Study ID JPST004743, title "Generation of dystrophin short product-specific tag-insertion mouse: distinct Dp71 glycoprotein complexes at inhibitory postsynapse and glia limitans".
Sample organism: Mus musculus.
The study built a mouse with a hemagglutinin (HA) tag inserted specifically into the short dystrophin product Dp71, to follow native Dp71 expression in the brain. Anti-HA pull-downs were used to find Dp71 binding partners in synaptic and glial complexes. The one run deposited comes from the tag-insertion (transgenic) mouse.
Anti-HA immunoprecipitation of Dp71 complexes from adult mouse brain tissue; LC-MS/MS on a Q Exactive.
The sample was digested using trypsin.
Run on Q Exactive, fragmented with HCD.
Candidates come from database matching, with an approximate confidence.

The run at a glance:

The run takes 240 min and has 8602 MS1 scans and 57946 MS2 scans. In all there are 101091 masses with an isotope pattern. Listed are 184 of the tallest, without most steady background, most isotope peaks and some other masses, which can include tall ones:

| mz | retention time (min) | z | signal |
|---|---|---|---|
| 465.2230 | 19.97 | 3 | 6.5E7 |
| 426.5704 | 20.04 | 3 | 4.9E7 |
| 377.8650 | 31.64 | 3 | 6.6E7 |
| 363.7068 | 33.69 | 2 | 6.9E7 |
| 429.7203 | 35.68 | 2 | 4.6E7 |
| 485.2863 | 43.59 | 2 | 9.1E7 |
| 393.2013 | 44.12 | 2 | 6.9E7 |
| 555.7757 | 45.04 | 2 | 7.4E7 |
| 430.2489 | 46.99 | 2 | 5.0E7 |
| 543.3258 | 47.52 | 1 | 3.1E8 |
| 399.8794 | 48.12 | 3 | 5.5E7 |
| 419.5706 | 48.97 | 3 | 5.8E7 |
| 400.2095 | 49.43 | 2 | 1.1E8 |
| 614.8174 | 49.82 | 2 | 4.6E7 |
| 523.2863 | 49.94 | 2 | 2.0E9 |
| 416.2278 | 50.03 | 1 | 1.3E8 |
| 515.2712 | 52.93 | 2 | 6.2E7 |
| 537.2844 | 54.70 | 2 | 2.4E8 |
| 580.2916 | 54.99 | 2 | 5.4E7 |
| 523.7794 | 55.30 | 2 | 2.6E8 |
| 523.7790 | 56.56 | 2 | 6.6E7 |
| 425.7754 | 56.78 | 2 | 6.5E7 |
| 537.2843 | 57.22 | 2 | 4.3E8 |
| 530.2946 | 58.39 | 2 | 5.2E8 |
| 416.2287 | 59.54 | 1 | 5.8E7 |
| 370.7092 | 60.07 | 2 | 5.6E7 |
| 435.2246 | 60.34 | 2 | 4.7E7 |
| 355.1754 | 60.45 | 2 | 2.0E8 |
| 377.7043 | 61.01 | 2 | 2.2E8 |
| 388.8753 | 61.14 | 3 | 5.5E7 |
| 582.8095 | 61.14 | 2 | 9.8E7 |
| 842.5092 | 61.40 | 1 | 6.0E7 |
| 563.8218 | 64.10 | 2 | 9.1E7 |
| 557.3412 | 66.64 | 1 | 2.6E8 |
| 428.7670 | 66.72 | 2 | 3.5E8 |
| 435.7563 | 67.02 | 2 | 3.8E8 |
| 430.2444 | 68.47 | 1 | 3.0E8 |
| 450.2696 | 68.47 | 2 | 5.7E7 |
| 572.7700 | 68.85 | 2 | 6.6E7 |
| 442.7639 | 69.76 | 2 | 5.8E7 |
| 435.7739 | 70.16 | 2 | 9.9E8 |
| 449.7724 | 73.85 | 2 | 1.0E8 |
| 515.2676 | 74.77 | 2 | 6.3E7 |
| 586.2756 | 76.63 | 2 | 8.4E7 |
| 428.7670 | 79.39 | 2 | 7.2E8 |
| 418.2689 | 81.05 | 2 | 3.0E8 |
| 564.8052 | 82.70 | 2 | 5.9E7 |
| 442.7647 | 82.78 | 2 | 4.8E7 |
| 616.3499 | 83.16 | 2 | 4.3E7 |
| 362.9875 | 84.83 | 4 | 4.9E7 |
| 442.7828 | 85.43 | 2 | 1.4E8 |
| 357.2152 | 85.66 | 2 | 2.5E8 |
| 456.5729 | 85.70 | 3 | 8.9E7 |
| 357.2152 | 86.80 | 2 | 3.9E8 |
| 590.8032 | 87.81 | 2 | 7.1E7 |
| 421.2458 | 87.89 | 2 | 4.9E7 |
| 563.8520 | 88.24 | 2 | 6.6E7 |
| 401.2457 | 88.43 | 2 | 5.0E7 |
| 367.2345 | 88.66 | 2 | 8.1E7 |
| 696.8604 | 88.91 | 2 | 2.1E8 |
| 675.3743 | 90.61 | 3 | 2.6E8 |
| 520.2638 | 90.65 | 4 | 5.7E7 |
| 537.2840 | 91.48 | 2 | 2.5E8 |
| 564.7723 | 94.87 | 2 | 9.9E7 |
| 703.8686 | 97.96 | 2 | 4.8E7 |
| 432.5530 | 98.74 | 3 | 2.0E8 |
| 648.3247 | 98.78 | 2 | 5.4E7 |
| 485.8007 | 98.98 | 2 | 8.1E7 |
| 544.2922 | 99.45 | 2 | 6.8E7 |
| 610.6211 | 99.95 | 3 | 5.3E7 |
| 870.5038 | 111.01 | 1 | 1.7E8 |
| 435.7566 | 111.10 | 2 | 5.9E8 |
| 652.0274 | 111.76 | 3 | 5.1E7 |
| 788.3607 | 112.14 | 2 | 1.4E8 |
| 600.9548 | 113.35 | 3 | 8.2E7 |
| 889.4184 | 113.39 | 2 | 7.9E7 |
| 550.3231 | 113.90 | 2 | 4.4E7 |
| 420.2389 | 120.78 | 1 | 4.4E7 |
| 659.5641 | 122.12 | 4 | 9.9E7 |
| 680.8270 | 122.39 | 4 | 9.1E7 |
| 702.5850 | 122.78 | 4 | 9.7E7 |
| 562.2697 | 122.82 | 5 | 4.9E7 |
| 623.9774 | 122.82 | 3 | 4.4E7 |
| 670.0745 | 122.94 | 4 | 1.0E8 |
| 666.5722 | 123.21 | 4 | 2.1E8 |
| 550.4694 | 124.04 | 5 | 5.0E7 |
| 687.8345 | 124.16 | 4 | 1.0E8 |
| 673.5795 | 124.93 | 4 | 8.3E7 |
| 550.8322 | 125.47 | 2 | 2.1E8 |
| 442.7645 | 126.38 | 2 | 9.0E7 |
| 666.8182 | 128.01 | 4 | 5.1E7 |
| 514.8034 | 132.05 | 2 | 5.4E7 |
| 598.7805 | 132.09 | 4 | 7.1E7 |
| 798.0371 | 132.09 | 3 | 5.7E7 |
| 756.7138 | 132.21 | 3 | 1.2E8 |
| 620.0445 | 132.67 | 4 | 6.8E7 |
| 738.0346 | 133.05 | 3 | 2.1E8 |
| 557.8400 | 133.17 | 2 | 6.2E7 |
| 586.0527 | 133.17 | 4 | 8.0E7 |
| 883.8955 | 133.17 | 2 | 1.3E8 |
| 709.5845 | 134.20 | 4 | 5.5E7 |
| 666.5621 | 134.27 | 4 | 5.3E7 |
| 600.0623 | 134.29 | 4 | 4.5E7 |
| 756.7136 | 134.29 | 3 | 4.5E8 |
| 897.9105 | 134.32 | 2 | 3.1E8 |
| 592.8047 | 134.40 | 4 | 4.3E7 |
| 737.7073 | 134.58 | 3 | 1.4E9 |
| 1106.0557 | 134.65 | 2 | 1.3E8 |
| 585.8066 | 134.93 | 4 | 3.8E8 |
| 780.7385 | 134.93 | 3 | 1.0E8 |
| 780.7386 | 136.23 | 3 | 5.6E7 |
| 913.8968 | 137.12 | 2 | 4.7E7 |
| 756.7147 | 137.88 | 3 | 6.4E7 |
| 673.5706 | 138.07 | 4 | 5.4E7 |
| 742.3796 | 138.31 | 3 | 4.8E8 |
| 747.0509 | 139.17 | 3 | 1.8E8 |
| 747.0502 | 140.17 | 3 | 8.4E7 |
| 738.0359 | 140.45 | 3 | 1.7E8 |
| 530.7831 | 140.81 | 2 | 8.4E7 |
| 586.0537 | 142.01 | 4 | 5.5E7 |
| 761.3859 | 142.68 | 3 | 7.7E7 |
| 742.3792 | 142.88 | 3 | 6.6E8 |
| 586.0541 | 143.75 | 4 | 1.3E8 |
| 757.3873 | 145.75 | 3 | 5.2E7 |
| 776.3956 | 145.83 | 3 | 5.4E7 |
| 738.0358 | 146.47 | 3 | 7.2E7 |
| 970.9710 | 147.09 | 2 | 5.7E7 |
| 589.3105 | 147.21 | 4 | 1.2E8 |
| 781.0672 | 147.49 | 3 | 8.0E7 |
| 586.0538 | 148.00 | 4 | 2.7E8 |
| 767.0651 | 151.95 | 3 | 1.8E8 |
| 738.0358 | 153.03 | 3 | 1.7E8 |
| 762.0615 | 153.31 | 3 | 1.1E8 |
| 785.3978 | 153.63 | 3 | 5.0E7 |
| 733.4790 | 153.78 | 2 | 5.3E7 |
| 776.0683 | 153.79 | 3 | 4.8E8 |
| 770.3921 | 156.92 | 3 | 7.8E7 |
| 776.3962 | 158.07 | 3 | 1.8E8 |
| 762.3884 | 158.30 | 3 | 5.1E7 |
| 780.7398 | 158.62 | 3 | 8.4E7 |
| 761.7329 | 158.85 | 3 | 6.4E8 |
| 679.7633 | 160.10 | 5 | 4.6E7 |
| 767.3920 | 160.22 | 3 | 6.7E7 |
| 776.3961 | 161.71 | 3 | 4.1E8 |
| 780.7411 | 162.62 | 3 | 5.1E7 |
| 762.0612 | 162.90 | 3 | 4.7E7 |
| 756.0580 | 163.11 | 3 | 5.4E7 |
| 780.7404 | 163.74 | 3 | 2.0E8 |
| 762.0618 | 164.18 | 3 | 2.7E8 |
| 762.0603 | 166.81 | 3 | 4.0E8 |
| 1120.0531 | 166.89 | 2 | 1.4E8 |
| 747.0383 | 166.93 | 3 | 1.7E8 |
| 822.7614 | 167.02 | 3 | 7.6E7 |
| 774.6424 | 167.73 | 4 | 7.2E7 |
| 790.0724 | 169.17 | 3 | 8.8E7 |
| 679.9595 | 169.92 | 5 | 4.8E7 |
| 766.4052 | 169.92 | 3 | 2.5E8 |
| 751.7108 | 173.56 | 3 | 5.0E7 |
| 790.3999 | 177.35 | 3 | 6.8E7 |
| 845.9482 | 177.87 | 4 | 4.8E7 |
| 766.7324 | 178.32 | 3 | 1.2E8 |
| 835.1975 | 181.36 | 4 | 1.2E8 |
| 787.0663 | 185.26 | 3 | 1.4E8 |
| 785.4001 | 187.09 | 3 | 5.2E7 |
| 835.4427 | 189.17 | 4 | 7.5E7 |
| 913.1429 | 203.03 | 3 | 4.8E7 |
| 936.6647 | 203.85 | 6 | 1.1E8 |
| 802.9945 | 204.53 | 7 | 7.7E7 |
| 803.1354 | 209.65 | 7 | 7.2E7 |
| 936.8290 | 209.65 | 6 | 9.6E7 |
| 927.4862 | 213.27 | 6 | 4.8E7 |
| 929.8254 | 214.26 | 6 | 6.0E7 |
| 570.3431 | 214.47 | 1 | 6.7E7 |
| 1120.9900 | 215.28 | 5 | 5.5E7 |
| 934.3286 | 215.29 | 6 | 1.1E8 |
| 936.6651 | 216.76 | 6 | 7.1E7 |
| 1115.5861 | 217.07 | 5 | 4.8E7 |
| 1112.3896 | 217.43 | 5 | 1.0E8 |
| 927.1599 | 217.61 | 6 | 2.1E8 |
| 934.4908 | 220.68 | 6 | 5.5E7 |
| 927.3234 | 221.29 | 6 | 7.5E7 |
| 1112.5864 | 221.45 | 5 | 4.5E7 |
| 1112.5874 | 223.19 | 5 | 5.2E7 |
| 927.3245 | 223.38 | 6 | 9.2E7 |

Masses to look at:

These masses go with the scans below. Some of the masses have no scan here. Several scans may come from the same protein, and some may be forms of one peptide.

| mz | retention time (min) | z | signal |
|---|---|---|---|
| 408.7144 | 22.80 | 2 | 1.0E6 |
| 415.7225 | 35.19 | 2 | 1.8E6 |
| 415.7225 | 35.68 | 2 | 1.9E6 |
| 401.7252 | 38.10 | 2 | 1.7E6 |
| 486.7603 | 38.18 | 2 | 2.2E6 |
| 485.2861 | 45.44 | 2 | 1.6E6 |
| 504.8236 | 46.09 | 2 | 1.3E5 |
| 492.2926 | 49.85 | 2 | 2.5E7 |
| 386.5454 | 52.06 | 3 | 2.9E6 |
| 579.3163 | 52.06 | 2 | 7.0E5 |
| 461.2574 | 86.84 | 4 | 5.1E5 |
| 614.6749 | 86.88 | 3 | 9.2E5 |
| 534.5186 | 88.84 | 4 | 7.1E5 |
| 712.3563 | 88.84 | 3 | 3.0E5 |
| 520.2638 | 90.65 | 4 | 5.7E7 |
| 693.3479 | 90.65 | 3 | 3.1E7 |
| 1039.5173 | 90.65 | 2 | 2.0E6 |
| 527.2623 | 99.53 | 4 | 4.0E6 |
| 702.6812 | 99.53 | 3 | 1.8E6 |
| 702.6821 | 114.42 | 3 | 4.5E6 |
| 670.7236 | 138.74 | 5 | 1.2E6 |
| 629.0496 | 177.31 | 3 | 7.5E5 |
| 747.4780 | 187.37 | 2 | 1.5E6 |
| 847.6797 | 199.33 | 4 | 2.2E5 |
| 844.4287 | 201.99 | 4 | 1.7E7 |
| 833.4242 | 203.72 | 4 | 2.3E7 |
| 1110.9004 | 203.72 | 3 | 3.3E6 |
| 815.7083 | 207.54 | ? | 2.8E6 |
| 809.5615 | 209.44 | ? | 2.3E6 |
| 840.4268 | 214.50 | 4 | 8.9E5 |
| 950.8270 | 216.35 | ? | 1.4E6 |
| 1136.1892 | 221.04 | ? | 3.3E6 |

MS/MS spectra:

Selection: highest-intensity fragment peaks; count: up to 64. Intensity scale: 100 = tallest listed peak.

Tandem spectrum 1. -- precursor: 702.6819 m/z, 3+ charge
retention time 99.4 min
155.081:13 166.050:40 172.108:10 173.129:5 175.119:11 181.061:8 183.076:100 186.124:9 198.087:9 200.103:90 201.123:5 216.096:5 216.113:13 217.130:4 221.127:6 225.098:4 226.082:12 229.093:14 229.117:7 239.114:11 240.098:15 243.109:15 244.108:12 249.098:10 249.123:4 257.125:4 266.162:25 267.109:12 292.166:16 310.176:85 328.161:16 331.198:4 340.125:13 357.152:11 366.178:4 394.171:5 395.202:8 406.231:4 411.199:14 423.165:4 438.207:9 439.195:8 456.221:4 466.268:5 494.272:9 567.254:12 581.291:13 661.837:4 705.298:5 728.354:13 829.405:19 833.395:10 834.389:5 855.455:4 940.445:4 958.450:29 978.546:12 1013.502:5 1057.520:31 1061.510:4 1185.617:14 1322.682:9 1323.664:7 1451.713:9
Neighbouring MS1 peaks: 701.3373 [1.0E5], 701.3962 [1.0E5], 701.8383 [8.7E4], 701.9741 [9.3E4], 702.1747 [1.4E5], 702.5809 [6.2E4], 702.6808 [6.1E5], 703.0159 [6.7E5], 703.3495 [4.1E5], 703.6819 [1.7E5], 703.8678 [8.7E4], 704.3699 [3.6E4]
Rank 1: AQQNNVEHKVETFS[+27.9949]GVYK (probable)
Fragment matches: 172.11 is a2; 183.08 is b2-NH3; 200.10 is b2; 201.12 is int VE-CO; 221.13 is int TF-CO; 229.09 is int NN; 229.12 is int VE; 239.11 is int EH-CO; 243.11 is int QN; 249.10 is int EH-H2O; 249.12 is int TF; 257.13 is int QQ; 266.16 is int HK; 267.11 is int EH; 292.17 is y2-H2O; 310.18 is y2; 328.16 is b3; 357.15 is int QNN; 366.18 is int VEH; 395.20 is int EHK; 456.22 is int QNNV; 466.27 is y4; 494.27 is int VEHK; 581.29 is y5; 661.84 is y11 2+; 728.35 is y6; 829.41 is y7; 940.45 is y8-H2O; 958.45 is y8; 1057.52 is y9; 1185.62 is y10; 1322.68 is y11; 1451.71 is y12

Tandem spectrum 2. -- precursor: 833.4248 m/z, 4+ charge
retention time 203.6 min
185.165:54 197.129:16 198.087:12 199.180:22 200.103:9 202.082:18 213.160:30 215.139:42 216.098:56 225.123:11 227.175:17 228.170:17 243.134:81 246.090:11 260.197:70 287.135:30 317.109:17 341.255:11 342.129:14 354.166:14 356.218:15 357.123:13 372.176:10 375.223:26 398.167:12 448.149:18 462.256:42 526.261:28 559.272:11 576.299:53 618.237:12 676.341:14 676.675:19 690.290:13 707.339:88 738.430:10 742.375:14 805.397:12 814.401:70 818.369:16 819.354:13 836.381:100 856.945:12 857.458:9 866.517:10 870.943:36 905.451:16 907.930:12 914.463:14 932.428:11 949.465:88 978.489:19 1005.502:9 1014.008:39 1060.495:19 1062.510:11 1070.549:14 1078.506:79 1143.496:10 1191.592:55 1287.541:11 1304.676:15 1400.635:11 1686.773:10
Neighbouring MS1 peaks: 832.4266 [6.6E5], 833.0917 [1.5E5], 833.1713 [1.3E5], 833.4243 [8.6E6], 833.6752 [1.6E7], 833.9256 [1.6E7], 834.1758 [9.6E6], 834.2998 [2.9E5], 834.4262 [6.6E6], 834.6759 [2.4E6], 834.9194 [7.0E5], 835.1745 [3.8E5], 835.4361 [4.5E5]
Rank 1: IVKPNGEKPDEFESGISQALLELEMNSDLK (secure)
Fragment matches: 185.17 is a2; 198.09 is int SQ-H2O; 199.18 is int LL-CO; 200.10 is int QA; 202.08 is int NS; 213.16 is b2; 215.14 is int LE-CO; 216.10 is int SQ; 225.12 is int LE-H2O; 227.18 is int LL; 228.17 is int VK; 243.13 is int LE; 246.09 is int MN; 260.20 is y2; 287.14 is int SQA; 317.11 is int NSD; 341.26 is b3; 342.13 is int PDE; 354.17 is int ELE-H2O; 356.22 is int LLE; 372.18 is int ELE; 375.22 is y3; 398.17 is int PNGE; 448.15 is int MNSD; 462.26 is y4; 526.26 is int PNGEK; 559.27 is y5-NH3; 576.30 is y5; 618.24 is int PDEFE; 676.34 is b19 3+; 676.68 is b19 3+ isotope; 707.34 is y6; 742.38 is b13 2+; 805.40 is b15-H2O 2+; 814.40 is b15 2+; 818.37 is y7-H2O; 819.35 is y7-NH3; 836.38 is y7; 866.52 is b8; 870.94 is b16 2+; 905.45 is b17-H2O 2+; 914.46 is b17 2+; 949.47 is y8; 978.49 is b18 2+; 1005.50 is b19-NH3 2+; 1014.01 is b19 2+; 1060.50 is y9-H2O; 1070.55 is b20 2+; 1078.51 is y9; 1191.59 is y10; 1304.68 is y11

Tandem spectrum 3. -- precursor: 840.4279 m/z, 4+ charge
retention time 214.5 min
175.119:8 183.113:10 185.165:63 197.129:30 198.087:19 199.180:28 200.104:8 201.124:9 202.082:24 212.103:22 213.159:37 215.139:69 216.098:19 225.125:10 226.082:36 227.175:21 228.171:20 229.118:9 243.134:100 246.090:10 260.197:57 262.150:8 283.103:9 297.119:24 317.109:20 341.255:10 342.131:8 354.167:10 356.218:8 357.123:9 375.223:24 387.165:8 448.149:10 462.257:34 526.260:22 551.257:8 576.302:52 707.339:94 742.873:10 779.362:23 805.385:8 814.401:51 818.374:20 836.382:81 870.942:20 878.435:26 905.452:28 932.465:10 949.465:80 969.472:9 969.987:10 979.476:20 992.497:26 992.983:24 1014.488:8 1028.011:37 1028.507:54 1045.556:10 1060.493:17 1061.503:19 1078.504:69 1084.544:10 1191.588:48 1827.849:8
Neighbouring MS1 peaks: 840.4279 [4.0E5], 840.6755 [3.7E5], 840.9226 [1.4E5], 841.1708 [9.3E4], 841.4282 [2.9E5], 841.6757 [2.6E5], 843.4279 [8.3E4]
Compared with scan 2, this peptide measures about 28.01 Da heavier. Shared peaks include that scan's y3, y4, y5, y6, y7, y8, y9 and y10. Moved by the same mass, divided by the ion's charge: that scan's b18 2+ to 992.50, b19 2+ to 1028.01, b20 2+ to 1084.54.
Rank 1: IVKPNGEKPDEFESGIS[+27.9949]QALLELEMNSDLK (probable)
Fragment matches: 185.17 is a2; 199.18 is int LL-CO; 200.10 is int QA; 201.12 is int IS[+27.9949]-CO; 202.08 is int NS; 212.10 is int PN; 213.16 is b2; 215.14 is int LE-CO; 225.13 is int LE-H2O; 227.18 is int LL; 228.17 is int VK; 229.12 is int IS[+27.9949]; 243.13 is int LE; 246.09 is int MN; 260.20 is y2; 317.11 is int NSD; 341.26 is b3; 342.13 is int PDE; 354.17 is y6 2+; 356.22 is int LLE; 375.22 is y3; 448.15 is int MNSD; 462.26 is y4; 526.26 is int PNGEK; 576.30 is y5; 707.34 is y6; 805.39 is b15-H2O 2+; 814.40 is b15 2+; 818.37 is y7-H2O; 836.38 is y7; 870.94 is b16 2+; 949.47 is y8; 992.50 is b18 2+; 1028.01 is b19 2+; 1028.51 is b19 2+ isotope; 1060.49 is y9-H2O; 1061.50 is y9-H2O isotope; 1078.50 is y9; 1084.54 is b20 2+; 1191.59 is y10

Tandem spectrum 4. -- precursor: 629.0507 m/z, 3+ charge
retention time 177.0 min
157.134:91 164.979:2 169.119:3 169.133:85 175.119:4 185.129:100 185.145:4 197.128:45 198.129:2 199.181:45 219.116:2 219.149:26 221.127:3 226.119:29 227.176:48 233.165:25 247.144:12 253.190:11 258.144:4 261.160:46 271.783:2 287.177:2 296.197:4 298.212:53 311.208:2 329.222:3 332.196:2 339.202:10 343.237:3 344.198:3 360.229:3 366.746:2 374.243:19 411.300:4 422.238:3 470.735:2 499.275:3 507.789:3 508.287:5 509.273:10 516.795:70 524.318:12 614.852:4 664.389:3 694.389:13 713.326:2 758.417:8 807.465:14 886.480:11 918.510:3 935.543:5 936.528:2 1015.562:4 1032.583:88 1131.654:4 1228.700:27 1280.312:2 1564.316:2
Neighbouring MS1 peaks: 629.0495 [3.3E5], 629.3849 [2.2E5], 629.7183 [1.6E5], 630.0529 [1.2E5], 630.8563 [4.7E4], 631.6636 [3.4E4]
Rank 1: AIIIFVPVPQLK[+57.0215]SFQK (probable)
Fragment matches: 157.13 is a2; 169.13 is int VP-CO; 185.13 is b2; 197.13 is int VP; 199.18 is int II-CO; 219.15 is int FV-CO; 226.12 is int PQ; 227.18 is int II; 233.17 is int IF-CO; 247.14 is int FV; 258.14 is y2-NH3; 261.16 is int IF; 296.20 is int VPV; 298.21 is b3; 339.20 is int PQL; 344.20 is int FVP; 360.23 is int IFV; 374.24 is int IIF; 411.30 is b4; 422.24 is y3; 507.79 is y8-H2O 2+; 508.29 is y8-NH3 2+; 509.27 is y4; 516.80 is y8 2+; 524.32 is int PQLK[+57.0215]; 614.85 is y10 2+; 664.39 is y11 2+; 694.39 is y5; 758.42 is int PQLK[+57.0215]SF; 807.47 is y6; 918.51 is y7-NH3; 935.54 is y7; 1015.56 is y8-NH3; 1032.58 is y8; 1131.65 is y9; 1228.70 is y10

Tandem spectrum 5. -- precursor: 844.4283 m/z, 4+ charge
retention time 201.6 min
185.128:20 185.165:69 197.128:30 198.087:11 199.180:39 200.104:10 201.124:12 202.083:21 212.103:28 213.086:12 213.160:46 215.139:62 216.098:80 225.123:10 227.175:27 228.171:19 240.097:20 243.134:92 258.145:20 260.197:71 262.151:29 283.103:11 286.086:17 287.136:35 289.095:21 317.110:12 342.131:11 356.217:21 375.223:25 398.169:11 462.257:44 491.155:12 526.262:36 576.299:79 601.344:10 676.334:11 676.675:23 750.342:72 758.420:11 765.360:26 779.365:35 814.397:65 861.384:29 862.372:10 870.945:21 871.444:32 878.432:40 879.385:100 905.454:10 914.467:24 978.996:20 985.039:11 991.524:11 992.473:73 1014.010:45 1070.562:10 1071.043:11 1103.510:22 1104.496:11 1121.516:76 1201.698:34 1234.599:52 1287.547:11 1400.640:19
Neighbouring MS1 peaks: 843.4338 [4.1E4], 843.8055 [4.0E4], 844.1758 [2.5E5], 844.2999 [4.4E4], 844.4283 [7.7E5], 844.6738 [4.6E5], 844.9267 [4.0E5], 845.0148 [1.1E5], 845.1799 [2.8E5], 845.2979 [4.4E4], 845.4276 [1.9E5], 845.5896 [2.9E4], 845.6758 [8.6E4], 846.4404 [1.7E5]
Rank 1: IVKPNGEKPDEFESGISQALLE[+14.0157]LE[+14.0157]M[+15.9949]NSDLK (outside chance)
Fragment matches: 185.17 is a2; 213.16 is b2; 258.15 is int SGI; 260.20 is y2; 287.14 is int SQA; 317.11 is int NSD; 342.13 is int PDE; 375.22 is y3; 398.17 is int PNGE; 462.26 is y4; 526.26 is int PNGEK; 576.30 is y5; 676.33 is b19 3+; 814.40 is b15 2+; 870.95 is b16 2+; 871.44 is b16 2+ isotope; 905.45 is b17-H2O 2+; 914.47 is b17 2+; 1014.01 is b19 2+; 1070.56 is b20 2+

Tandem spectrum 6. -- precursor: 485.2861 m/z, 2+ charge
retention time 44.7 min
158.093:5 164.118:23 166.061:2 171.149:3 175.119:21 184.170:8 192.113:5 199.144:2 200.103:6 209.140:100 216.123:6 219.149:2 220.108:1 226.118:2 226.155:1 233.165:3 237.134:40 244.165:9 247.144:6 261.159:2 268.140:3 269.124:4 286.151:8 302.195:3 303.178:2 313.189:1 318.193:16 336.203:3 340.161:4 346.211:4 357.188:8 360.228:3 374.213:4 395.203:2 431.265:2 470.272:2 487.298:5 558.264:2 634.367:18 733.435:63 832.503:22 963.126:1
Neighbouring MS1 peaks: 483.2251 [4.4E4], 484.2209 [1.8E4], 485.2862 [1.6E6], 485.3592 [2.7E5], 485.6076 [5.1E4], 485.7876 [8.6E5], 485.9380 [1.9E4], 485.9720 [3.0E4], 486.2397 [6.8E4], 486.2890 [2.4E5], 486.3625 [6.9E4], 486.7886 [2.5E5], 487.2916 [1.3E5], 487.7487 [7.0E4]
Rank 1: HVVFIAQR (secure)
Fragment matches: 158.09 is y1-NH3; 171.15 is int VV-CO; 175.12 is y1; 199.14 is int VV; 200.10 is int AQ; 209.14 is a2; 219.15 is int VF-CO; 233.17 is int FI-CO; 237.13 is b2; 247.14 is int VF; 261.16 is int FI; 286.15 is y2-NH3; 303.18 is y2; 313.19 is int IAQ; 318.19 is b3-H2O; 336.20 is b3; 346.21 is int VVF; 357.19 is y3-NH3; 360.23 is int VFI; 374.21 is y3; 431.27 is int VFIA; 470.27 is y4-NH3; 487.30 is y4; 634.37 is y5; 733.44 is y6; 832.50 is y7

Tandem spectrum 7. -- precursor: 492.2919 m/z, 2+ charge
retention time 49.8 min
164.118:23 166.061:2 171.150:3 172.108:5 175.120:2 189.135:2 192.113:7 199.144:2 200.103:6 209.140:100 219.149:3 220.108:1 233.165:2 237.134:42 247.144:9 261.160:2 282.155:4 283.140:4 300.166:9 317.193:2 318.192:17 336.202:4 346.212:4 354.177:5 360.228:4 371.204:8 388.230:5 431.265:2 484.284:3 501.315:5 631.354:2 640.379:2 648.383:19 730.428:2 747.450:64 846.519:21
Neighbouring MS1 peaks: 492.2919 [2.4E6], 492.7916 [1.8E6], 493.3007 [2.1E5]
Relative to scan 6, this peptide measures about 14.01 Da heavier. Recurring here: that scan's b2 and b3. Shifted by that mass: scan 6's y1 to 189.14, y2 to 317.19, y3 to 388.23, y4 to 501.32, y5 to 648.38.
Rank 1: HVVFIAQR[+14.0157] (probable)
Fragment matches: 171.15 is int VV-CO; 172.11 is y1-NH3; 189.14 is y1; 199.14 is int VV; 200.10 is int AQ; 209.14 is a2; 219.15 is int VF-CO; 233.17 is int FI-CO; 237.13 is b2; 247.14 is int VF; 261.16 is int FI; 300.17 is y2-NH3; 317.19 is y2; 318.19 is b3-H2O; 336.20 is b3; 346.21 is int VVF; 360.23 is int VFI; 371.20 is y3-NH3; 388.23 is y3; 431.27 is int VFIA; 484.28 is y4-NH3; 501.32 is y4; 631.35 is y5-NH3; 648.38 is y5; 730.43 is y6-NH3; 747.45 is y6; 846.52 is y7

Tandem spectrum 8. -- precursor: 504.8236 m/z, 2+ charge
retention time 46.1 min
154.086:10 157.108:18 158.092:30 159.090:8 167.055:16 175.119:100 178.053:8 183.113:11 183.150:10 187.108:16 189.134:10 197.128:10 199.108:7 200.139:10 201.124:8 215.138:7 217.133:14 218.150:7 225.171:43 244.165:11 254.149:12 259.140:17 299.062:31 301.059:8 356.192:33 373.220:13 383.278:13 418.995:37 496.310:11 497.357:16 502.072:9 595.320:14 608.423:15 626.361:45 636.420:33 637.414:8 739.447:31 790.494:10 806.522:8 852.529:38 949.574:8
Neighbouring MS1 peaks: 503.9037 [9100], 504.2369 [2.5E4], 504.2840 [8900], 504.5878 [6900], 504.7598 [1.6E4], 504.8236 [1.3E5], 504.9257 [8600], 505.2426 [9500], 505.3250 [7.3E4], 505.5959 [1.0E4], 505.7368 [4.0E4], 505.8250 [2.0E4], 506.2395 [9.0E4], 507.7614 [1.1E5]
Rank 1: RILPK[+27.9949]PTR (probable)
Fragment matches: 157.11 is y1-H2O; 158.09 is y1-NH3; 175.12 is y1; 199.11 is int PT; 254.15 is int PK[+27.9949]; 259.14 is y2-NH3; 356.19 is y3-NH3; 373.22 is y3; 383.28 is b3; 496.31 is precursor-NH3 2+; 608.42 is a5; 626.36 is y5; 636.42 is b5; 739.45 is y6; 852.53 is y7

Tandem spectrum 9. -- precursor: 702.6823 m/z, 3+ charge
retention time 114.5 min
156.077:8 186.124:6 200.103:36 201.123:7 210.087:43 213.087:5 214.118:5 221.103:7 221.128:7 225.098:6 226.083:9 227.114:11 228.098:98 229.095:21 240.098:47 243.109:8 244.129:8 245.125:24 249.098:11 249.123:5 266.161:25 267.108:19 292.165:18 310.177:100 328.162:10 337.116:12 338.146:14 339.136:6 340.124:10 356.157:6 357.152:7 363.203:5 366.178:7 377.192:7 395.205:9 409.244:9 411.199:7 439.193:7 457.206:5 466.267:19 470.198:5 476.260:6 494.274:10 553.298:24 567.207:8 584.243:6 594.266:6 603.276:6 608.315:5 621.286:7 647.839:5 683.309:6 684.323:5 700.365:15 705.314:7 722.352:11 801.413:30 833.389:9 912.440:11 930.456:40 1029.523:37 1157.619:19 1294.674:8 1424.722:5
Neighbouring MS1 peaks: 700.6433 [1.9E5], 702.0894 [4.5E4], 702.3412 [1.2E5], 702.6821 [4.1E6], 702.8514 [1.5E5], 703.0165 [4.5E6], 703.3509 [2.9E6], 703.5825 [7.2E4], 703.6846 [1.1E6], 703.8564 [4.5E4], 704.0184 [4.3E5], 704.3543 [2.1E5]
Rank 1: [+27.9949]-AQQNNVEHKVETFSGVYK (favoured)
Fragment matches: 186.12 is int NV-CO; 200.10 is a2; 210.09 is b2-H2O; 214.12 is int NV; 221.13 is int TF-CO; 228.10 is b2; 229.10 is int NN; 243.11 is int QN; 244.13 is int SGV; 249.10 is int EH-H2O; 249.12 is int TF; 266.16 is int HK; 267.11 is int EH; 292.17 is y2-H2O; 310.18 is y2; 328.16 is a3; 338.15 is b3-H2O; 356.16 is b3; 357.15 is int QNN; 366.18 is int VEH; 377.19 is int EHK-H2O; 395.21 is int EHK; 409.24 is y3; 457.21 is int NNVE; 466.27 is y4; 470.20 is b4; 494.27 is int VEHK; 553.30 is y5; 584.24 is b5; 647.84 is y11 2+; 683.31 is b6; 700.37 is y6; 801.41 is y7; 912.44 is y8-H2O; 930.46 is y8; 1029.52 is y9; 1157.62 is y10; 1294.67 is y11

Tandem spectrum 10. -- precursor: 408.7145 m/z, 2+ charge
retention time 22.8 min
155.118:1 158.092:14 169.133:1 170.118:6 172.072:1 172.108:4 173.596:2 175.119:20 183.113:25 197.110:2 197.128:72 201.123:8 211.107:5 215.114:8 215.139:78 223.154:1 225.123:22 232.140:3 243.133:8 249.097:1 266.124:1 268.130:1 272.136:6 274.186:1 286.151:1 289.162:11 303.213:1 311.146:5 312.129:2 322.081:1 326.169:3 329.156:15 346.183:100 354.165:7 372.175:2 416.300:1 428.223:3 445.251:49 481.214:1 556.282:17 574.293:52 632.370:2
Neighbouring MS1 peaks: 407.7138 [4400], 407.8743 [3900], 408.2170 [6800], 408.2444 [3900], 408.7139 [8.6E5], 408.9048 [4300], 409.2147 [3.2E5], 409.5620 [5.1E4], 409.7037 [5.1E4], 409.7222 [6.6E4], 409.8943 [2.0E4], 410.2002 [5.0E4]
Rank 1: EIEVGGGR (secure)
Fragment matches: 158.09 is y1-NH3; 172.07 is int GGG; 173.60 is y4 2+; 175.12 is y1; 215.11 is y2-NH3; 215.14 is a2; 225.12 is b2-H2O; 232.14 is y2; 243.13 is b2; 272.14 is y3-NH3; 289.16 is y3; 329.16 is y4-NH3; 346.18 is y4; 354.17 is b3-H2O; 372.18 is b3; 428.22 is y5-NH3; 445.25 is y5; 556.28 is y6-H2O; 574.29 is y6

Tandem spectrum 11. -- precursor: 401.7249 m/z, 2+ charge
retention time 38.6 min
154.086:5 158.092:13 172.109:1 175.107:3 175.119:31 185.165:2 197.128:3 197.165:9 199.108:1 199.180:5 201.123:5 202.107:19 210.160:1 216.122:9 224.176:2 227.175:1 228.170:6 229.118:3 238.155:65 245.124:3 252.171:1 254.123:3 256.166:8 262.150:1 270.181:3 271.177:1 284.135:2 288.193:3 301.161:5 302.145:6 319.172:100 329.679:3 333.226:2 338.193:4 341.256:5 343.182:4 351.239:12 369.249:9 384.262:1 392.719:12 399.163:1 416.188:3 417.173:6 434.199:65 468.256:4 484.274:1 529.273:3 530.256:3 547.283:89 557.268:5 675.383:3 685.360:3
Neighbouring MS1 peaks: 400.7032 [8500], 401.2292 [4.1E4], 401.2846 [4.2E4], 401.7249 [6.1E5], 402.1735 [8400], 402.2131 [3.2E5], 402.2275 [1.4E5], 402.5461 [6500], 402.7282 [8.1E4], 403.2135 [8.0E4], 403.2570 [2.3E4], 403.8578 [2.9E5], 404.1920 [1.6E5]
Rank 1: [+27.9949]-VKLDGSR (probable)
Fragment matches: 158.09 is y1-NH3; 175.12 is y1; 201.12 is int LD-CO; 228.17 is a2; 229.12 is int LD; 238.16 is b2-H2O; 245.12 is y2-NH3; 256.17 is b2; 262.15 is y2; 301.16 is y3-H2O; 302.15 is y3-NH3; 319.17 is y3; 329.68 is y6-NH3 2+; 338.19 is y6 2+; 341.26 is a3; 351.24 is b3-H2O; 369.25 is b3; 392.72 is precursor-H2O 2+; 416.19 is y4-H2O; 417.17 is y4-NH3; 434.20 is y4; 484.27 is b4; 529.27 is y5-H2O; 530.26 is y5-NH3; 547.28 is y5; 675.38 is y6

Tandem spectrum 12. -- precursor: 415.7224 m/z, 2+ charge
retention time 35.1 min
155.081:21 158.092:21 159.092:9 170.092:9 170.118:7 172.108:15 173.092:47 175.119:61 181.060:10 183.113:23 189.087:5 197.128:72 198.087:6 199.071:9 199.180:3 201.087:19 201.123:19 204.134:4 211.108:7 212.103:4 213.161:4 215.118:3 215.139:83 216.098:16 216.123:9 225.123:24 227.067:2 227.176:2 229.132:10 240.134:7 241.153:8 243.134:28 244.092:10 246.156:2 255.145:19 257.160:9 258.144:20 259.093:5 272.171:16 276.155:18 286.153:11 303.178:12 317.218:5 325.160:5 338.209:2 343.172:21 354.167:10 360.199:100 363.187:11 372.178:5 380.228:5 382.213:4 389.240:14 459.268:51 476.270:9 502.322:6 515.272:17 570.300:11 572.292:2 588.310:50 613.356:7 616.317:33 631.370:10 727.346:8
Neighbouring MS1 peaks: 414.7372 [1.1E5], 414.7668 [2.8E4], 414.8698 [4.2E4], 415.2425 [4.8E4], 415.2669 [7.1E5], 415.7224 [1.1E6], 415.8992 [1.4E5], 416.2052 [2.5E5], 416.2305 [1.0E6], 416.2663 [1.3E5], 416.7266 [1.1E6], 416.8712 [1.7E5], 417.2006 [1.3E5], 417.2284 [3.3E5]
Against scan 10, the neutral mass is about 14.02 Da heavier. The peaks in common include that scan's b2 and b3. Shifted by that mass: that scan's y2 to 246.16, y3 to 303.18, y4 to 360.20, y5 to 459.27, y6 to 588.31.
Rank 1: EIEVGGGR[+14.0157] (probable)
Fragment matches: 172.11 is y1-NH3; 215.14 is a2; 225.12 is b2-H2O; 229.13 is y2-NH3; 243.13 is b2; 246.16 is y2; 286.15 is y3-NH3; 303.18 is y3; 343.17 is y4-NH3; 354.17 is b3-H2O; 360.20 is y4; 372.18 is b3; 459.27 is y5; 570.30 is y6-H2O; 588.31 is y6

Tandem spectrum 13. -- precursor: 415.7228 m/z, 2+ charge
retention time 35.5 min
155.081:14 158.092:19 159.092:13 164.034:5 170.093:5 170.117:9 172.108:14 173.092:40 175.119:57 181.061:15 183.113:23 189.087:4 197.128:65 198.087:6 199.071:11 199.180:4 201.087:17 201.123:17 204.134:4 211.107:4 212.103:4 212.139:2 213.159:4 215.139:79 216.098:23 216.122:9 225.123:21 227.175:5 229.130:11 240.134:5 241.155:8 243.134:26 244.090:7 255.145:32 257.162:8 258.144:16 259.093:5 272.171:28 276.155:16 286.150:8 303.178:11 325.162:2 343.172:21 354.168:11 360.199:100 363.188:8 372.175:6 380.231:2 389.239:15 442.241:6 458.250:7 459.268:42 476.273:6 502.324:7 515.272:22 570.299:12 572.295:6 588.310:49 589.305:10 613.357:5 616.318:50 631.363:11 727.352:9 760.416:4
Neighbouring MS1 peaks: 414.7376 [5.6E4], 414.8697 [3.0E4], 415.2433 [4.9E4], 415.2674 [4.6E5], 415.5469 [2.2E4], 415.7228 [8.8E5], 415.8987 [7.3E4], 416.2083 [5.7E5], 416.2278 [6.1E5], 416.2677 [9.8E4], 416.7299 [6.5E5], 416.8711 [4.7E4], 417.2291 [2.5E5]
The same precursor as scan 12 and at about the same time. The peaks in common include scan 12's b2, b3, y3, y4, y5 and y6.
Rank 1: EIEVGGGR[+14.0157] (favoured)
Fragment matches: 172.11 is y1-NH3; 215.14 is a2; 225.12 is b2-H2O; 229.13 is y2-NH3; 243.13 is b2; 286.15 is y3-NH3; 303.18 is y3; 343.17 is y4-NH3; 354.17 is b3-H2O; 360.20 is y4; 372.18 is b3; 442.24 is y5-NH3; 459.27 is y5; 570.30 is y6-H2O; 588.31 is y6

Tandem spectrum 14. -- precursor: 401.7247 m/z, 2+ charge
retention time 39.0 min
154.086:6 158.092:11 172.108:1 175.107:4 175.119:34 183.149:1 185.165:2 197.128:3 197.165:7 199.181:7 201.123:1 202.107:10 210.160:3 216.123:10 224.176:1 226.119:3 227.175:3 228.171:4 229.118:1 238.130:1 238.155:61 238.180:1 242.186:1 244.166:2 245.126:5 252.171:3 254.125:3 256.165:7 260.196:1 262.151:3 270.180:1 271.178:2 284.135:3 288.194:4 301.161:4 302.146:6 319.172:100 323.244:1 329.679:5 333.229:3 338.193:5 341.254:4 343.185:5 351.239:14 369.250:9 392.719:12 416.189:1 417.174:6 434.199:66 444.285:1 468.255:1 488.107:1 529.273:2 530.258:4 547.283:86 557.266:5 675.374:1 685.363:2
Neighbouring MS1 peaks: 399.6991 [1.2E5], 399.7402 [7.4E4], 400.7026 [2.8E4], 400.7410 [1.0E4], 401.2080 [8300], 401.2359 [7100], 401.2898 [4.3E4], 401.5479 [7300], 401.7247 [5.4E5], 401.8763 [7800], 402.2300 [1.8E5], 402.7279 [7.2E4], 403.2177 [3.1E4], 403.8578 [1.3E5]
Same precursor as scan 11 and at about the same time. Recurring here: that scan's b3, y1, y2, y3, y4, y5, y6 and y6 2+.
Rank 1: [+27.9949]-VKLDGSR (probable)
Fragment matches: 158.09 is y1-NH3; 175.12 is y1; 201.12 is int LD-CO; 228.17 is a2; 229.12 is int LD; 238.16 is b2-H2O; 242.19 is int KL; 245.13 is y2-NH3; 256.17 is b2; 262.15 is y2; 301.16 is y3-H2O; 302.15 is y3-NH3; 319.17 is y3; 329.68 is y6-NH3 2+; 338.19 is y6 2+; 341.25 is a3; 351.24 is b3-H2O; 369.25 is b3; 392.72 is precursor-H2O 2+; 416.19 is y4-H2O; 417.17 is y4-NH3; 434.20 is y4; 529.27 is y5-H2O; 530.26 is y5-NH3; 547.28 is y5; 675.37 is y6

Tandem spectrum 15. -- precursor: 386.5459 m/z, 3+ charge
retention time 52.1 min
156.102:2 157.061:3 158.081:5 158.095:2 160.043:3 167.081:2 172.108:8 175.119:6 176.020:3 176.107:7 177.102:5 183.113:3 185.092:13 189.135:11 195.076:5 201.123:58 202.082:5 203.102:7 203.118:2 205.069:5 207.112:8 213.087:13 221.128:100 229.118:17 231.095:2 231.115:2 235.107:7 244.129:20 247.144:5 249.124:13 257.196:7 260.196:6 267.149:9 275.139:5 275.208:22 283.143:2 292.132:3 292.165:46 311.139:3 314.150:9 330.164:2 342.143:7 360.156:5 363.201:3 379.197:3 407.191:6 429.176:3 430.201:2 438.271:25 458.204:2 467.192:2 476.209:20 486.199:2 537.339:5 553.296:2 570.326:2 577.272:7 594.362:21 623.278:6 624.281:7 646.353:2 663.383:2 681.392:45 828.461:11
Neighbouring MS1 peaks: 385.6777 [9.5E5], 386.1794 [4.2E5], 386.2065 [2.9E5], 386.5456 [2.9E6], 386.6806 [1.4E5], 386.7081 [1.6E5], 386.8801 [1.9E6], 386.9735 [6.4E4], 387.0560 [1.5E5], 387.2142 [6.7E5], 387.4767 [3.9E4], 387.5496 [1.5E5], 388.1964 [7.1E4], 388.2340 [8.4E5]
Rank 1: VETFSGVYKK (secure)
Fragment matches: 201.12 is a2; 229.12 is b2; 244.13 is int SGV; 257.20 is y2-H2O; 275.21 is y2; 330.16 is b3; 407.19 is int SGVY; 438.27 is y3; 537.34 is y4; 594.36 is y5; 663.38 is y6-H2O; 681.39 is y6; 828.46 is y7

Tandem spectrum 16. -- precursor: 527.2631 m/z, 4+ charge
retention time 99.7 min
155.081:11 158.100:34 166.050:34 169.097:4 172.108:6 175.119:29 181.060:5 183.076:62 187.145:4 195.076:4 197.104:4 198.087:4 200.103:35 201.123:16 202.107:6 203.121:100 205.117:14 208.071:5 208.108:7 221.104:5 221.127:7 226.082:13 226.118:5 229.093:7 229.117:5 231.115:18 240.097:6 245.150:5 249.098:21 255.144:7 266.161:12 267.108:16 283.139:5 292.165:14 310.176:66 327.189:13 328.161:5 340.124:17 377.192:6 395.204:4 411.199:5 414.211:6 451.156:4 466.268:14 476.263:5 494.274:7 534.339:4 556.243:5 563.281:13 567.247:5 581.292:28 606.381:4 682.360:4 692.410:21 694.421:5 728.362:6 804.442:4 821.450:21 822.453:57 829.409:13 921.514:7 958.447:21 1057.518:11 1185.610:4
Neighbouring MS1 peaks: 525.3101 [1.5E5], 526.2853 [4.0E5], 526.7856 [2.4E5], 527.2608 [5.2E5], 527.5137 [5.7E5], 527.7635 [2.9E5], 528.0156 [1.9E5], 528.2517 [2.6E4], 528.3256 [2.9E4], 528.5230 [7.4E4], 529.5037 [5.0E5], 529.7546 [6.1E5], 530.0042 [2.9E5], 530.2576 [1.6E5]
The same neutral mass as scan 1, at another charge and at about the same time. The peaks in common include scan 1's y2, y4, y5, y6, y7, y8, y9 and y10.
Rank 1: AQQNNVEHKVETFS[+27.9949]GVYK (probable)
Fragment matches: 172.11 is a2; 183.08 is b2-NH3; 200.10 is b2; 292.17 is y2-H2O; 310.18 is y2; 328.16 is b3; 377.19 is int EHK-H2O; 395.20 is int EHK; 466.27 is y4; 494.27 is int VEHK; 556.24 is b5; 563.28 is y5-H2O; 581.29 is y5; 728.36 is y6; 829.41 is y7; 958.45 is y8; 1057.52 is y9; 1185.61 is y10

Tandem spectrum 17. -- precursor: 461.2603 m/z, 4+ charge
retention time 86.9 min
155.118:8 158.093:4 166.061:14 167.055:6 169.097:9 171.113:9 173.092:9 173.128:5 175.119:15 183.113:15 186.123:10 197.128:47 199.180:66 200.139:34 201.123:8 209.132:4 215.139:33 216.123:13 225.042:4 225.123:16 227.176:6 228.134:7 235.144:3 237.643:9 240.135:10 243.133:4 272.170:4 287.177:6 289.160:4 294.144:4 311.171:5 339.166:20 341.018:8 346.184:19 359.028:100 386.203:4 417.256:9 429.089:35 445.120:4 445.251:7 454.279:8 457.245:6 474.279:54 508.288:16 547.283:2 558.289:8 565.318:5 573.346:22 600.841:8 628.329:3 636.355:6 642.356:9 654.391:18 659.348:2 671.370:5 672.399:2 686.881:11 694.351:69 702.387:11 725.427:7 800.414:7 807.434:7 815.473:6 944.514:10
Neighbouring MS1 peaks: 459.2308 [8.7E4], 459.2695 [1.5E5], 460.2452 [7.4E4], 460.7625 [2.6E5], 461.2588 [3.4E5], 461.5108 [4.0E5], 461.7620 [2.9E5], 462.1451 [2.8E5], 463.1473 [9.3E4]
Rank 1: ELNITAAK[+57.0215]EIEVGGGRK (probable)
Fragment matches: 209.13 is y4 2+; 215.14 is a2; 225.12 is b2-H2O; 237.64 is y5 2+; 243.13 is b2; 287.18 is y6 2+; 339.17 is b3-H2O; 386.20 is int AK[+57.0215]E; 417.26 is y4; 474.28 is y5; 565.32 is y10 2+; 573.35 is y6; 600.84 is y11 2+; 636.36 is y12 2+; 686.88 is y13 2+; 702.39 is y7; 815.47 is y8; 944.51 is y9

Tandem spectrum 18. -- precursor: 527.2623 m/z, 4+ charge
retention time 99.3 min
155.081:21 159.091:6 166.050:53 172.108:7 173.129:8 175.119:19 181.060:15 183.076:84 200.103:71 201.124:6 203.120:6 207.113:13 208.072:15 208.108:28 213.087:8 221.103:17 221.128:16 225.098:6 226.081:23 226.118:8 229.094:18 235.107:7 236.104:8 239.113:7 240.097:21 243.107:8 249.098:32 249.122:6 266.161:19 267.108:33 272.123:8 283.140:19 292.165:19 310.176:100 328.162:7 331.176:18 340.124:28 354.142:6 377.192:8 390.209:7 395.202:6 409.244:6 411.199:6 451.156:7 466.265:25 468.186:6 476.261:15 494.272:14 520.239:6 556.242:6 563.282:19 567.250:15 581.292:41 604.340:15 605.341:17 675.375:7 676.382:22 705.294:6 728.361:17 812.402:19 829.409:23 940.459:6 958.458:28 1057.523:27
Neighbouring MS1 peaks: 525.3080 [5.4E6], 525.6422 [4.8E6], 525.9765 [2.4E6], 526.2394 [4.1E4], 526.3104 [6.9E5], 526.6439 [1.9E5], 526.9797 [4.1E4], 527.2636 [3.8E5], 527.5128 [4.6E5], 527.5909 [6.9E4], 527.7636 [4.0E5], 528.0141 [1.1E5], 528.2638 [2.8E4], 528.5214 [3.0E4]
The same precursor as scan 16 and at about the same time. Recurring here: scan 16's b5, y2, y4, y5, y6, y7, y8 and y9.
Rank 1: AQQNNVEHKVETFS[+27.9949]GVYK (probable)
Fragment matches: 172.11 is a2; 183.08 is b2-NH3; 200.10 is b2; 221.13 is int TF-CO; 229.09 is int NN; 239.11 is int EH-CO; 243.11 is int QN; 249.10 is int EH-H2O; 249.12 is int TF; 266.16 is int HK; 267.11 is int EH; 272.12 is int S[+27.9949]GV; 292.17 is y2-H2O; 310.18 is y2; 328.16 is b3; 377.19 is int EHK-H2O; 395.20 is int EHK; 409.24 is y3; 466.27 is y4; 494.27 is int VEHK; 556.24 is b5; 563.28 is y5-H2O; 581.29 is y5; 728.36 is y6; 829.41 is y7; 958.46 is y8; 1057.52 is y9

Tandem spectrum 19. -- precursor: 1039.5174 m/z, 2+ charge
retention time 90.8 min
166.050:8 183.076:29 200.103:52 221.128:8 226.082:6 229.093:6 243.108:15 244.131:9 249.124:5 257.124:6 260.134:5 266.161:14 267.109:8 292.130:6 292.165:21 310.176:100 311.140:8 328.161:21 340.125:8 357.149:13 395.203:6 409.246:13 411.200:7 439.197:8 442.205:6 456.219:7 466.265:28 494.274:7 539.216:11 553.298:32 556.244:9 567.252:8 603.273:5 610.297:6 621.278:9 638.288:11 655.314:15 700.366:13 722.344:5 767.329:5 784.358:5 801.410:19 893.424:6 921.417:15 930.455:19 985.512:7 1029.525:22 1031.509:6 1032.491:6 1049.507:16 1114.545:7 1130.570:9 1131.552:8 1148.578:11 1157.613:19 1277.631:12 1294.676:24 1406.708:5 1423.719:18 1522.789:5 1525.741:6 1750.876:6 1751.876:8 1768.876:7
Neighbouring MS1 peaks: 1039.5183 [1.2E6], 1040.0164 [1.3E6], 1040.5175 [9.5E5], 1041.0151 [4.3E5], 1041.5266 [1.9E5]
Compared with scan 18, this peptide measures about 28.00 Da lighter. Shared peaks include scan 18's b2, b3, b5, y2, y3 and y4. Moved by the same mass: that scan's y5 to 553.30, y6 to 700.37, y7 to 801.41, y8 to 930.46, y9 to 1029.53.
Rank 1: AQQNNVEHKVETFSGVYK (secure)
Fragment matches: 183.08 is b2-NH3; 200.10 is b2; 221.13 is int TF-CO; 229.09 is int NN; 243.11 is int QN; 244.13 is int SGV; 249.12 is int TF; 257.12 is int QQ; 266.16 is int HK; 267.11 is int EH; 292.13 is int FSG; 292.17 is y2-H2O; 310.18 is y2; 328.16 is b3; 357.15 is int QNN; 395.20 is int EHK; 409.25 is y3; 442.21 is b4; 456.22 is int QNNV; 466.27 is y4; 494.27 is int VEHK; 539.22 is b5-NH3; 553.30 is y5; 556.24 is b5; 638.29 is b6-NH3; 655.31 is b6; 700.37 is y6; 767.33 is b7-NH3; 784.36 is b7; 801.41 is y7; 893.42 is a8; 921.42 is b8; 930.46 is y8; 1029.53 is y9; 1031.51 is b9-H2O; 1032.49 is b9-NH3; 1049.51 is b9; 1130.57 is b10-H2O; 1131.55 is b10-NH3; 1148.58 is b10; 1157.61 is y10; 1277.63 is b11; 1294.68 is y11; 1423.72 is y12; 1522.79 is y13; 1525.74 is b13; 1750.88 is y15; 1751.88 is y15 isotope

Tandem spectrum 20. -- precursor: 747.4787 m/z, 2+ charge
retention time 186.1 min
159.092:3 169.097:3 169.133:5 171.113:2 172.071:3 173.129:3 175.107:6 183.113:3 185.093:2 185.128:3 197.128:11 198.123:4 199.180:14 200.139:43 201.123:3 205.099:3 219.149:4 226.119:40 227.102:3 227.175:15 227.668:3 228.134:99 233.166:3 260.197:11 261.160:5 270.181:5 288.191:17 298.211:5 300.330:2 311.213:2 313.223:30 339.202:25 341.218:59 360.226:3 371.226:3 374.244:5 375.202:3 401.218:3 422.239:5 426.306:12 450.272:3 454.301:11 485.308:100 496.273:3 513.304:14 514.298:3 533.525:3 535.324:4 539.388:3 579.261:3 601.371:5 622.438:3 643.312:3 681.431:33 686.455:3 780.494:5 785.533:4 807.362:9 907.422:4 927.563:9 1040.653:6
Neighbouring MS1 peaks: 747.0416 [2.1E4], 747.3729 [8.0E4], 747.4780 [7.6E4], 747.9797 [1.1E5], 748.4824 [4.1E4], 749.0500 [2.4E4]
Rank 1: K[+27.9949]AIIIFVPVPQLK (favoured) / [+27.9949]-KAIIIFVPVPQLK (outside chance)
The site of the modification is ambiguous.
Fragment matches, taking the likeliest candidate: 169.13 is int VP-CO; 185.13 is int AI; 197.13 is int VP; 198.12 is int PQ-CO; 199.18 is int II-CO; 200.14 is a2; 226.12 is int PQ; 227.18 is int II; 228.13 is b2; 233.17 is int IF-CO; 260.20 is y2; 261.16 is int IF; 298.21 is int AII; 313.22 is a3; 339.20 is int PQL; 341.22 is b3; 360.23 is int IFV; 371.23 is y3-NH3; 374.24 is int IIF; 422.24 is int PVPQ; 426.31 is a4; 454.30 is b4; 485.31 is y4; 535.32 is int PVPQL; 681.43 is y6; 780.49 is y7; 927.56 is y8; 1040.65 is y9

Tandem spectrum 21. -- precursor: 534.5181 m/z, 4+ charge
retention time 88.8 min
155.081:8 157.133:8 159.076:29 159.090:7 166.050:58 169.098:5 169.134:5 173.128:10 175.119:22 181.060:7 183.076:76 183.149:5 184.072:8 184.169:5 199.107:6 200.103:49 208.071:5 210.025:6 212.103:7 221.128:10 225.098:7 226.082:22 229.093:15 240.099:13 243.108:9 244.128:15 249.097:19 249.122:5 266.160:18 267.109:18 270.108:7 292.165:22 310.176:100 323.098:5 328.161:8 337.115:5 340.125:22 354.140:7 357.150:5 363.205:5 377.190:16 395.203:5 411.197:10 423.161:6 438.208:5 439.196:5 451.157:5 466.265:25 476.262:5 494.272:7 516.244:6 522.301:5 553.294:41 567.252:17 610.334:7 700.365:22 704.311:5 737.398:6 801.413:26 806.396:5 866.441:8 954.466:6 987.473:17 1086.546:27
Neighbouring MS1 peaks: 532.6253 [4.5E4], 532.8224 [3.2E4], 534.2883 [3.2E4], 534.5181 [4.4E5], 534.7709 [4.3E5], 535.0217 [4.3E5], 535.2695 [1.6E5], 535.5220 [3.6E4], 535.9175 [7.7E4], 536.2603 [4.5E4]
Relative to scan 19, this peptide measures about 57.02 Da heavier. The peaks in common include scan 19's b2, b3, y2, y4, y5, y6 and y7. Shifted by that mass: that scan's y8 to 987.47, y9 to 1086.55.
Rank 1: AQQNNVEHKVE[+57.0215]TFSGVYK (probable)
Fragment matches: 183.08 is b2-NH3; 200.10 is b2; 221.13 is int TF-CO; 229.09 is int NN; 243.11 is int QN; 244.13 is int SGV; 249.10 is int EH-H2O; 249.12 is int TF; 266.16 is int HK; 267.11 is int EH; 292.17 is y2-H2O; 310.18 is y2; 328.16 is b3; 357.15 is int QNN; 377.19 is int EHK-H2O; 395.20 is int EHK; 466.27 is y4; 494.27 is int VEHK; 553.29 is y5; 700.37 is y6; 801.41 is y7; 987.47 is y8; 1086.55 is y9

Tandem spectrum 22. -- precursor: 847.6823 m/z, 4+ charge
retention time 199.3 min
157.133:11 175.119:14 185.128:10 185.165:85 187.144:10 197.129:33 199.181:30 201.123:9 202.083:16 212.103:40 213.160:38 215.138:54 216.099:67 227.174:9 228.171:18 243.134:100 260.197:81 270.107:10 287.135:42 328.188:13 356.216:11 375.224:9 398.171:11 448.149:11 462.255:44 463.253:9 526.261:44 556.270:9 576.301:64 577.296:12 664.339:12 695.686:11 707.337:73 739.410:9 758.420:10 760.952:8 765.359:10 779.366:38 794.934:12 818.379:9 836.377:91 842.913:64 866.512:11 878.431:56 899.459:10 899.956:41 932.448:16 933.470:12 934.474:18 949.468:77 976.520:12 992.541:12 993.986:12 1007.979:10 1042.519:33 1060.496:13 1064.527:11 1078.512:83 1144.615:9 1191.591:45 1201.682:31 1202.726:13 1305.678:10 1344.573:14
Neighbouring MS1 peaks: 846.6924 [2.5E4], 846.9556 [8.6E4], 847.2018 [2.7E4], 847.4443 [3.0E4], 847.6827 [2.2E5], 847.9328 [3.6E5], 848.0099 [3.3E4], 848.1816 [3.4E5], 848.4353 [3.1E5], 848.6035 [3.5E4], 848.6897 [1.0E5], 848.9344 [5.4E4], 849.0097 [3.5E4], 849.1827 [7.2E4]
Rank 1: IVKPNGEKPD[+57.0215]EFESGISQALLELEMNSDLK (outside chance) / IVKPNGEKPDE[+57.0215]FESGISQALLELEMNSDLK (outside chance) / IVKPNGEKPDEFE[+57.0215]SGISQALLELEMNSDLK (outside chance)
The site of the modification is ambiguous.
Fragment matches, taking the likeliest candidate: 157.13 is int AL-CO; 185.13 is int AL; 185.17 is a2; 199.18 is int LL-CO; 201.12 is int IS; 202.08 is int NS; 212.10 is int PN; 213.16 is b2; 215.14 is int LE-CO; 216.10 is int SQ; 227.17 is int LL; 228.17 is int VK; 243.13 is int LE; 260.20 is y2; 270.11 is int PD[+57.0215]; 287.14 is int SQA; 356.22 is int LLE; 375.22 is y3; 448.15 is int MNSD; 462.26 is y4; 526.26 is int PNGEK; 576.30 is y5; 707.34 is y6; 818.38 is y7-H2O; 836.38 is y7; 842.91 is b15 2+; 866.51 is b8; 899.46 is b16 2+; 932.45 is y8-NH3; 949.47 is y8; 1042.52 is b19 2+; 1060.50 is y9-H2O; 1078.51 is y9; 1191.59 is y10

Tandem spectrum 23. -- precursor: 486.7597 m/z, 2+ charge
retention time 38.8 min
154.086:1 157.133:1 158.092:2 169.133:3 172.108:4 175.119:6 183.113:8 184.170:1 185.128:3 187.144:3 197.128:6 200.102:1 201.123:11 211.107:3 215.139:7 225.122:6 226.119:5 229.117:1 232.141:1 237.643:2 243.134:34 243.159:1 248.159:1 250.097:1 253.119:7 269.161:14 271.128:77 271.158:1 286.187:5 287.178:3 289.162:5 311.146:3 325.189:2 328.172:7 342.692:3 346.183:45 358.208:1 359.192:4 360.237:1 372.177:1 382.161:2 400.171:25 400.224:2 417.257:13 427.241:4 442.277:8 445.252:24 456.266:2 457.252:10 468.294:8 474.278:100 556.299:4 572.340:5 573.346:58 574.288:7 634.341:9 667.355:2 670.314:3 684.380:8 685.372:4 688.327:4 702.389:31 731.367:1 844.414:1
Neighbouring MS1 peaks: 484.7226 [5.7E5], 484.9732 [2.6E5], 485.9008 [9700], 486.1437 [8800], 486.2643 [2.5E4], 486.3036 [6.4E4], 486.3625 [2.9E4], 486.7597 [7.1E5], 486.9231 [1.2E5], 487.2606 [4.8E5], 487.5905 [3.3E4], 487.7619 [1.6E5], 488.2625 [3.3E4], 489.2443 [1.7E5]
Relative to scan 17, this peptide measures about 869.51 Da lighter. The peaks in common include scan 17's y4, y5, y5 2+, y6, y6 2+ and y7.
Rank 1: [+27.9949]-EIEVGGGRK (favoured)
Fragment matches: 201.12 is int EV-CO; 211.11 is int EV-H2O; 229.12 is int EV; 237.64 is y5 2+; 243.13 is a2; 253.12 is b2-H2O; 271.13 is b2; 286.19 is y2-NH3; 287.18 is y6 2+; 328.17 is int GGGR; 342.69 is y7-H2O 2+; 360.24 is y3; 372.18 is a3; 382.16 is b3-H2O; 400.17 is b3; 417.26 is y4; 457.25 is y5-NH3; 474.28 is y5; 573.35 is y6; 684.38 is y7-H2O; 702.39 is y7

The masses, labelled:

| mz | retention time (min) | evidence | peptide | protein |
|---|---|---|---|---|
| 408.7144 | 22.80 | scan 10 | EIEVGGGR | Rps7 |
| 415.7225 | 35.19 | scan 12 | EIEVGGGR[+14.0157] | Rps7 |
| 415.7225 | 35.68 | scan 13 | EIEVGGGR[+14.0157] (uncertain) | Rps7, if the peptide is right |
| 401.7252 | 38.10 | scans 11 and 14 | [+27.9949]-VKLDGSR | Rps7 |
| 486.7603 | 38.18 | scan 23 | [+27.9949]-EIEVGGGRK (uncertain) | Rps7, if the peptide is right |
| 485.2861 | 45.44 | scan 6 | HVVFIAQR | Rps7 |
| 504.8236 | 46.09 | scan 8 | RILPK[+27.9949]PTR | Rps7 |
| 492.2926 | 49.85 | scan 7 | HVVFIAQR[+14.0157] | Rps7 |
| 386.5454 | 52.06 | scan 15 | VETFSGVYKK | Rps7 |
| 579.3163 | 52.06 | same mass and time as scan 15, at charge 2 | VETFSGVYKK | Rps7 |
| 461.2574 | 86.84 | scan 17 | ELNITAAK[+57.0215]EIEVGGGRK | Rps7 |
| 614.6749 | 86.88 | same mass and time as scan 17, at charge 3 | ELNITAAK[+57.0215]EIEVGGGRK | Rps7 |
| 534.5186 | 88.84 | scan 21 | AQQNNVEHKVE[+57.0215]TFSGVYK | Rps7 |
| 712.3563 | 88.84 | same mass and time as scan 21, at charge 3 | AQQNNVEHKVE[+57.0215]TFSGVYK | Rps7 |
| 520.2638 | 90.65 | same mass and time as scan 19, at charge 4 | AQQNNVEHKVETFSGVYK | Rps7 |
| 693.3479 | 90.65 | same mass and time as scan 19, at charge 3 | AQQNNVEHKVETFSGVYK | Rps7 |
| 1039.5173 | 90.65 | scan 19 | AQQNNVEHKVETFSGVYK | Rps7 |
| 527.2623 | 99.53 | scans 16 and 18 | AQQNNVEHKVETFS[+27.9949]GVYK | Rps7 |
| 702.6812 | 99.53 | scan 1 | AQQNNVEHKVETFS[+27.9949]GVYK | Rps7 |
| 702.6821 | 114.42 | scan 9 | [+27.9949]-AQQNNVEHKVETFSGVYK (uncertain) | Rps7, if the peptide is right |
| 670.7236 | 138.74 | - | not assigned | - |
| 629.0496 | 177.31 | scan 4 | AIIIFVPVPQLK[+57.0215]SFQK | Rps7 |
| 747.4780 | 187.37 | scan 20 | K[+27.9949]AIIIFVPVPQLK (uncertain) | Rps7, if the peptide is right |
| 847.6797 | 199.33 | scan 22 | IVKPNGEKPD[+57.0215]EFESGISQALLELEMNSDLK (only a guess) | Rps7, if the peptide is right |
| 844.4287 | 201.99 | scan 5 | IVKPNGEKPDEFESGISQALLE[+14.0157]LE[+14.0157]M[+15.9949]NSDLK (only a guess) | Rps7, if the peptide is right |
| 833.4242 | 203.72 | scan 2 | IVKPNGEKPDEFESGISQALLELEMNSDLK | Rps7 |
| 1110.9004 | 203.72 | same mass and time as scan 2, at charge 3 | IVKPNGEKPDEFESGISQALLELEMNSDLK | Rps7 |
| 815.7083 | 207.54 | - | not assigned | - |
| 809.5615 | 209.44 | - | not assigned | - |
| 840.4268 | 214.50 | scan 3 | IVKPNGEKPDEFESGIS[+27.9949]QALLELEMNSDLK | Rps7 |
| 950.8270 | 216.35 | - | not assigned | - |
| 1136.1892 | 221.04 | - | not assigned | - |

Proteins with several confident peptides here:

- Scans 1, 2, 3, 4, 6, 7, 8, 10, 11, 12, 14, 15, 16, 17, 18, 19 and 21: 9 peptides of Small ribosomal subunit protein eS7 (Rps7, P62082). These scans cover residues 8-37, 42-74, 91-106, 146-152 and 161-179 of its 194 residues. Scans 5, 9, 13, 20, 22 and 23 may belong here too.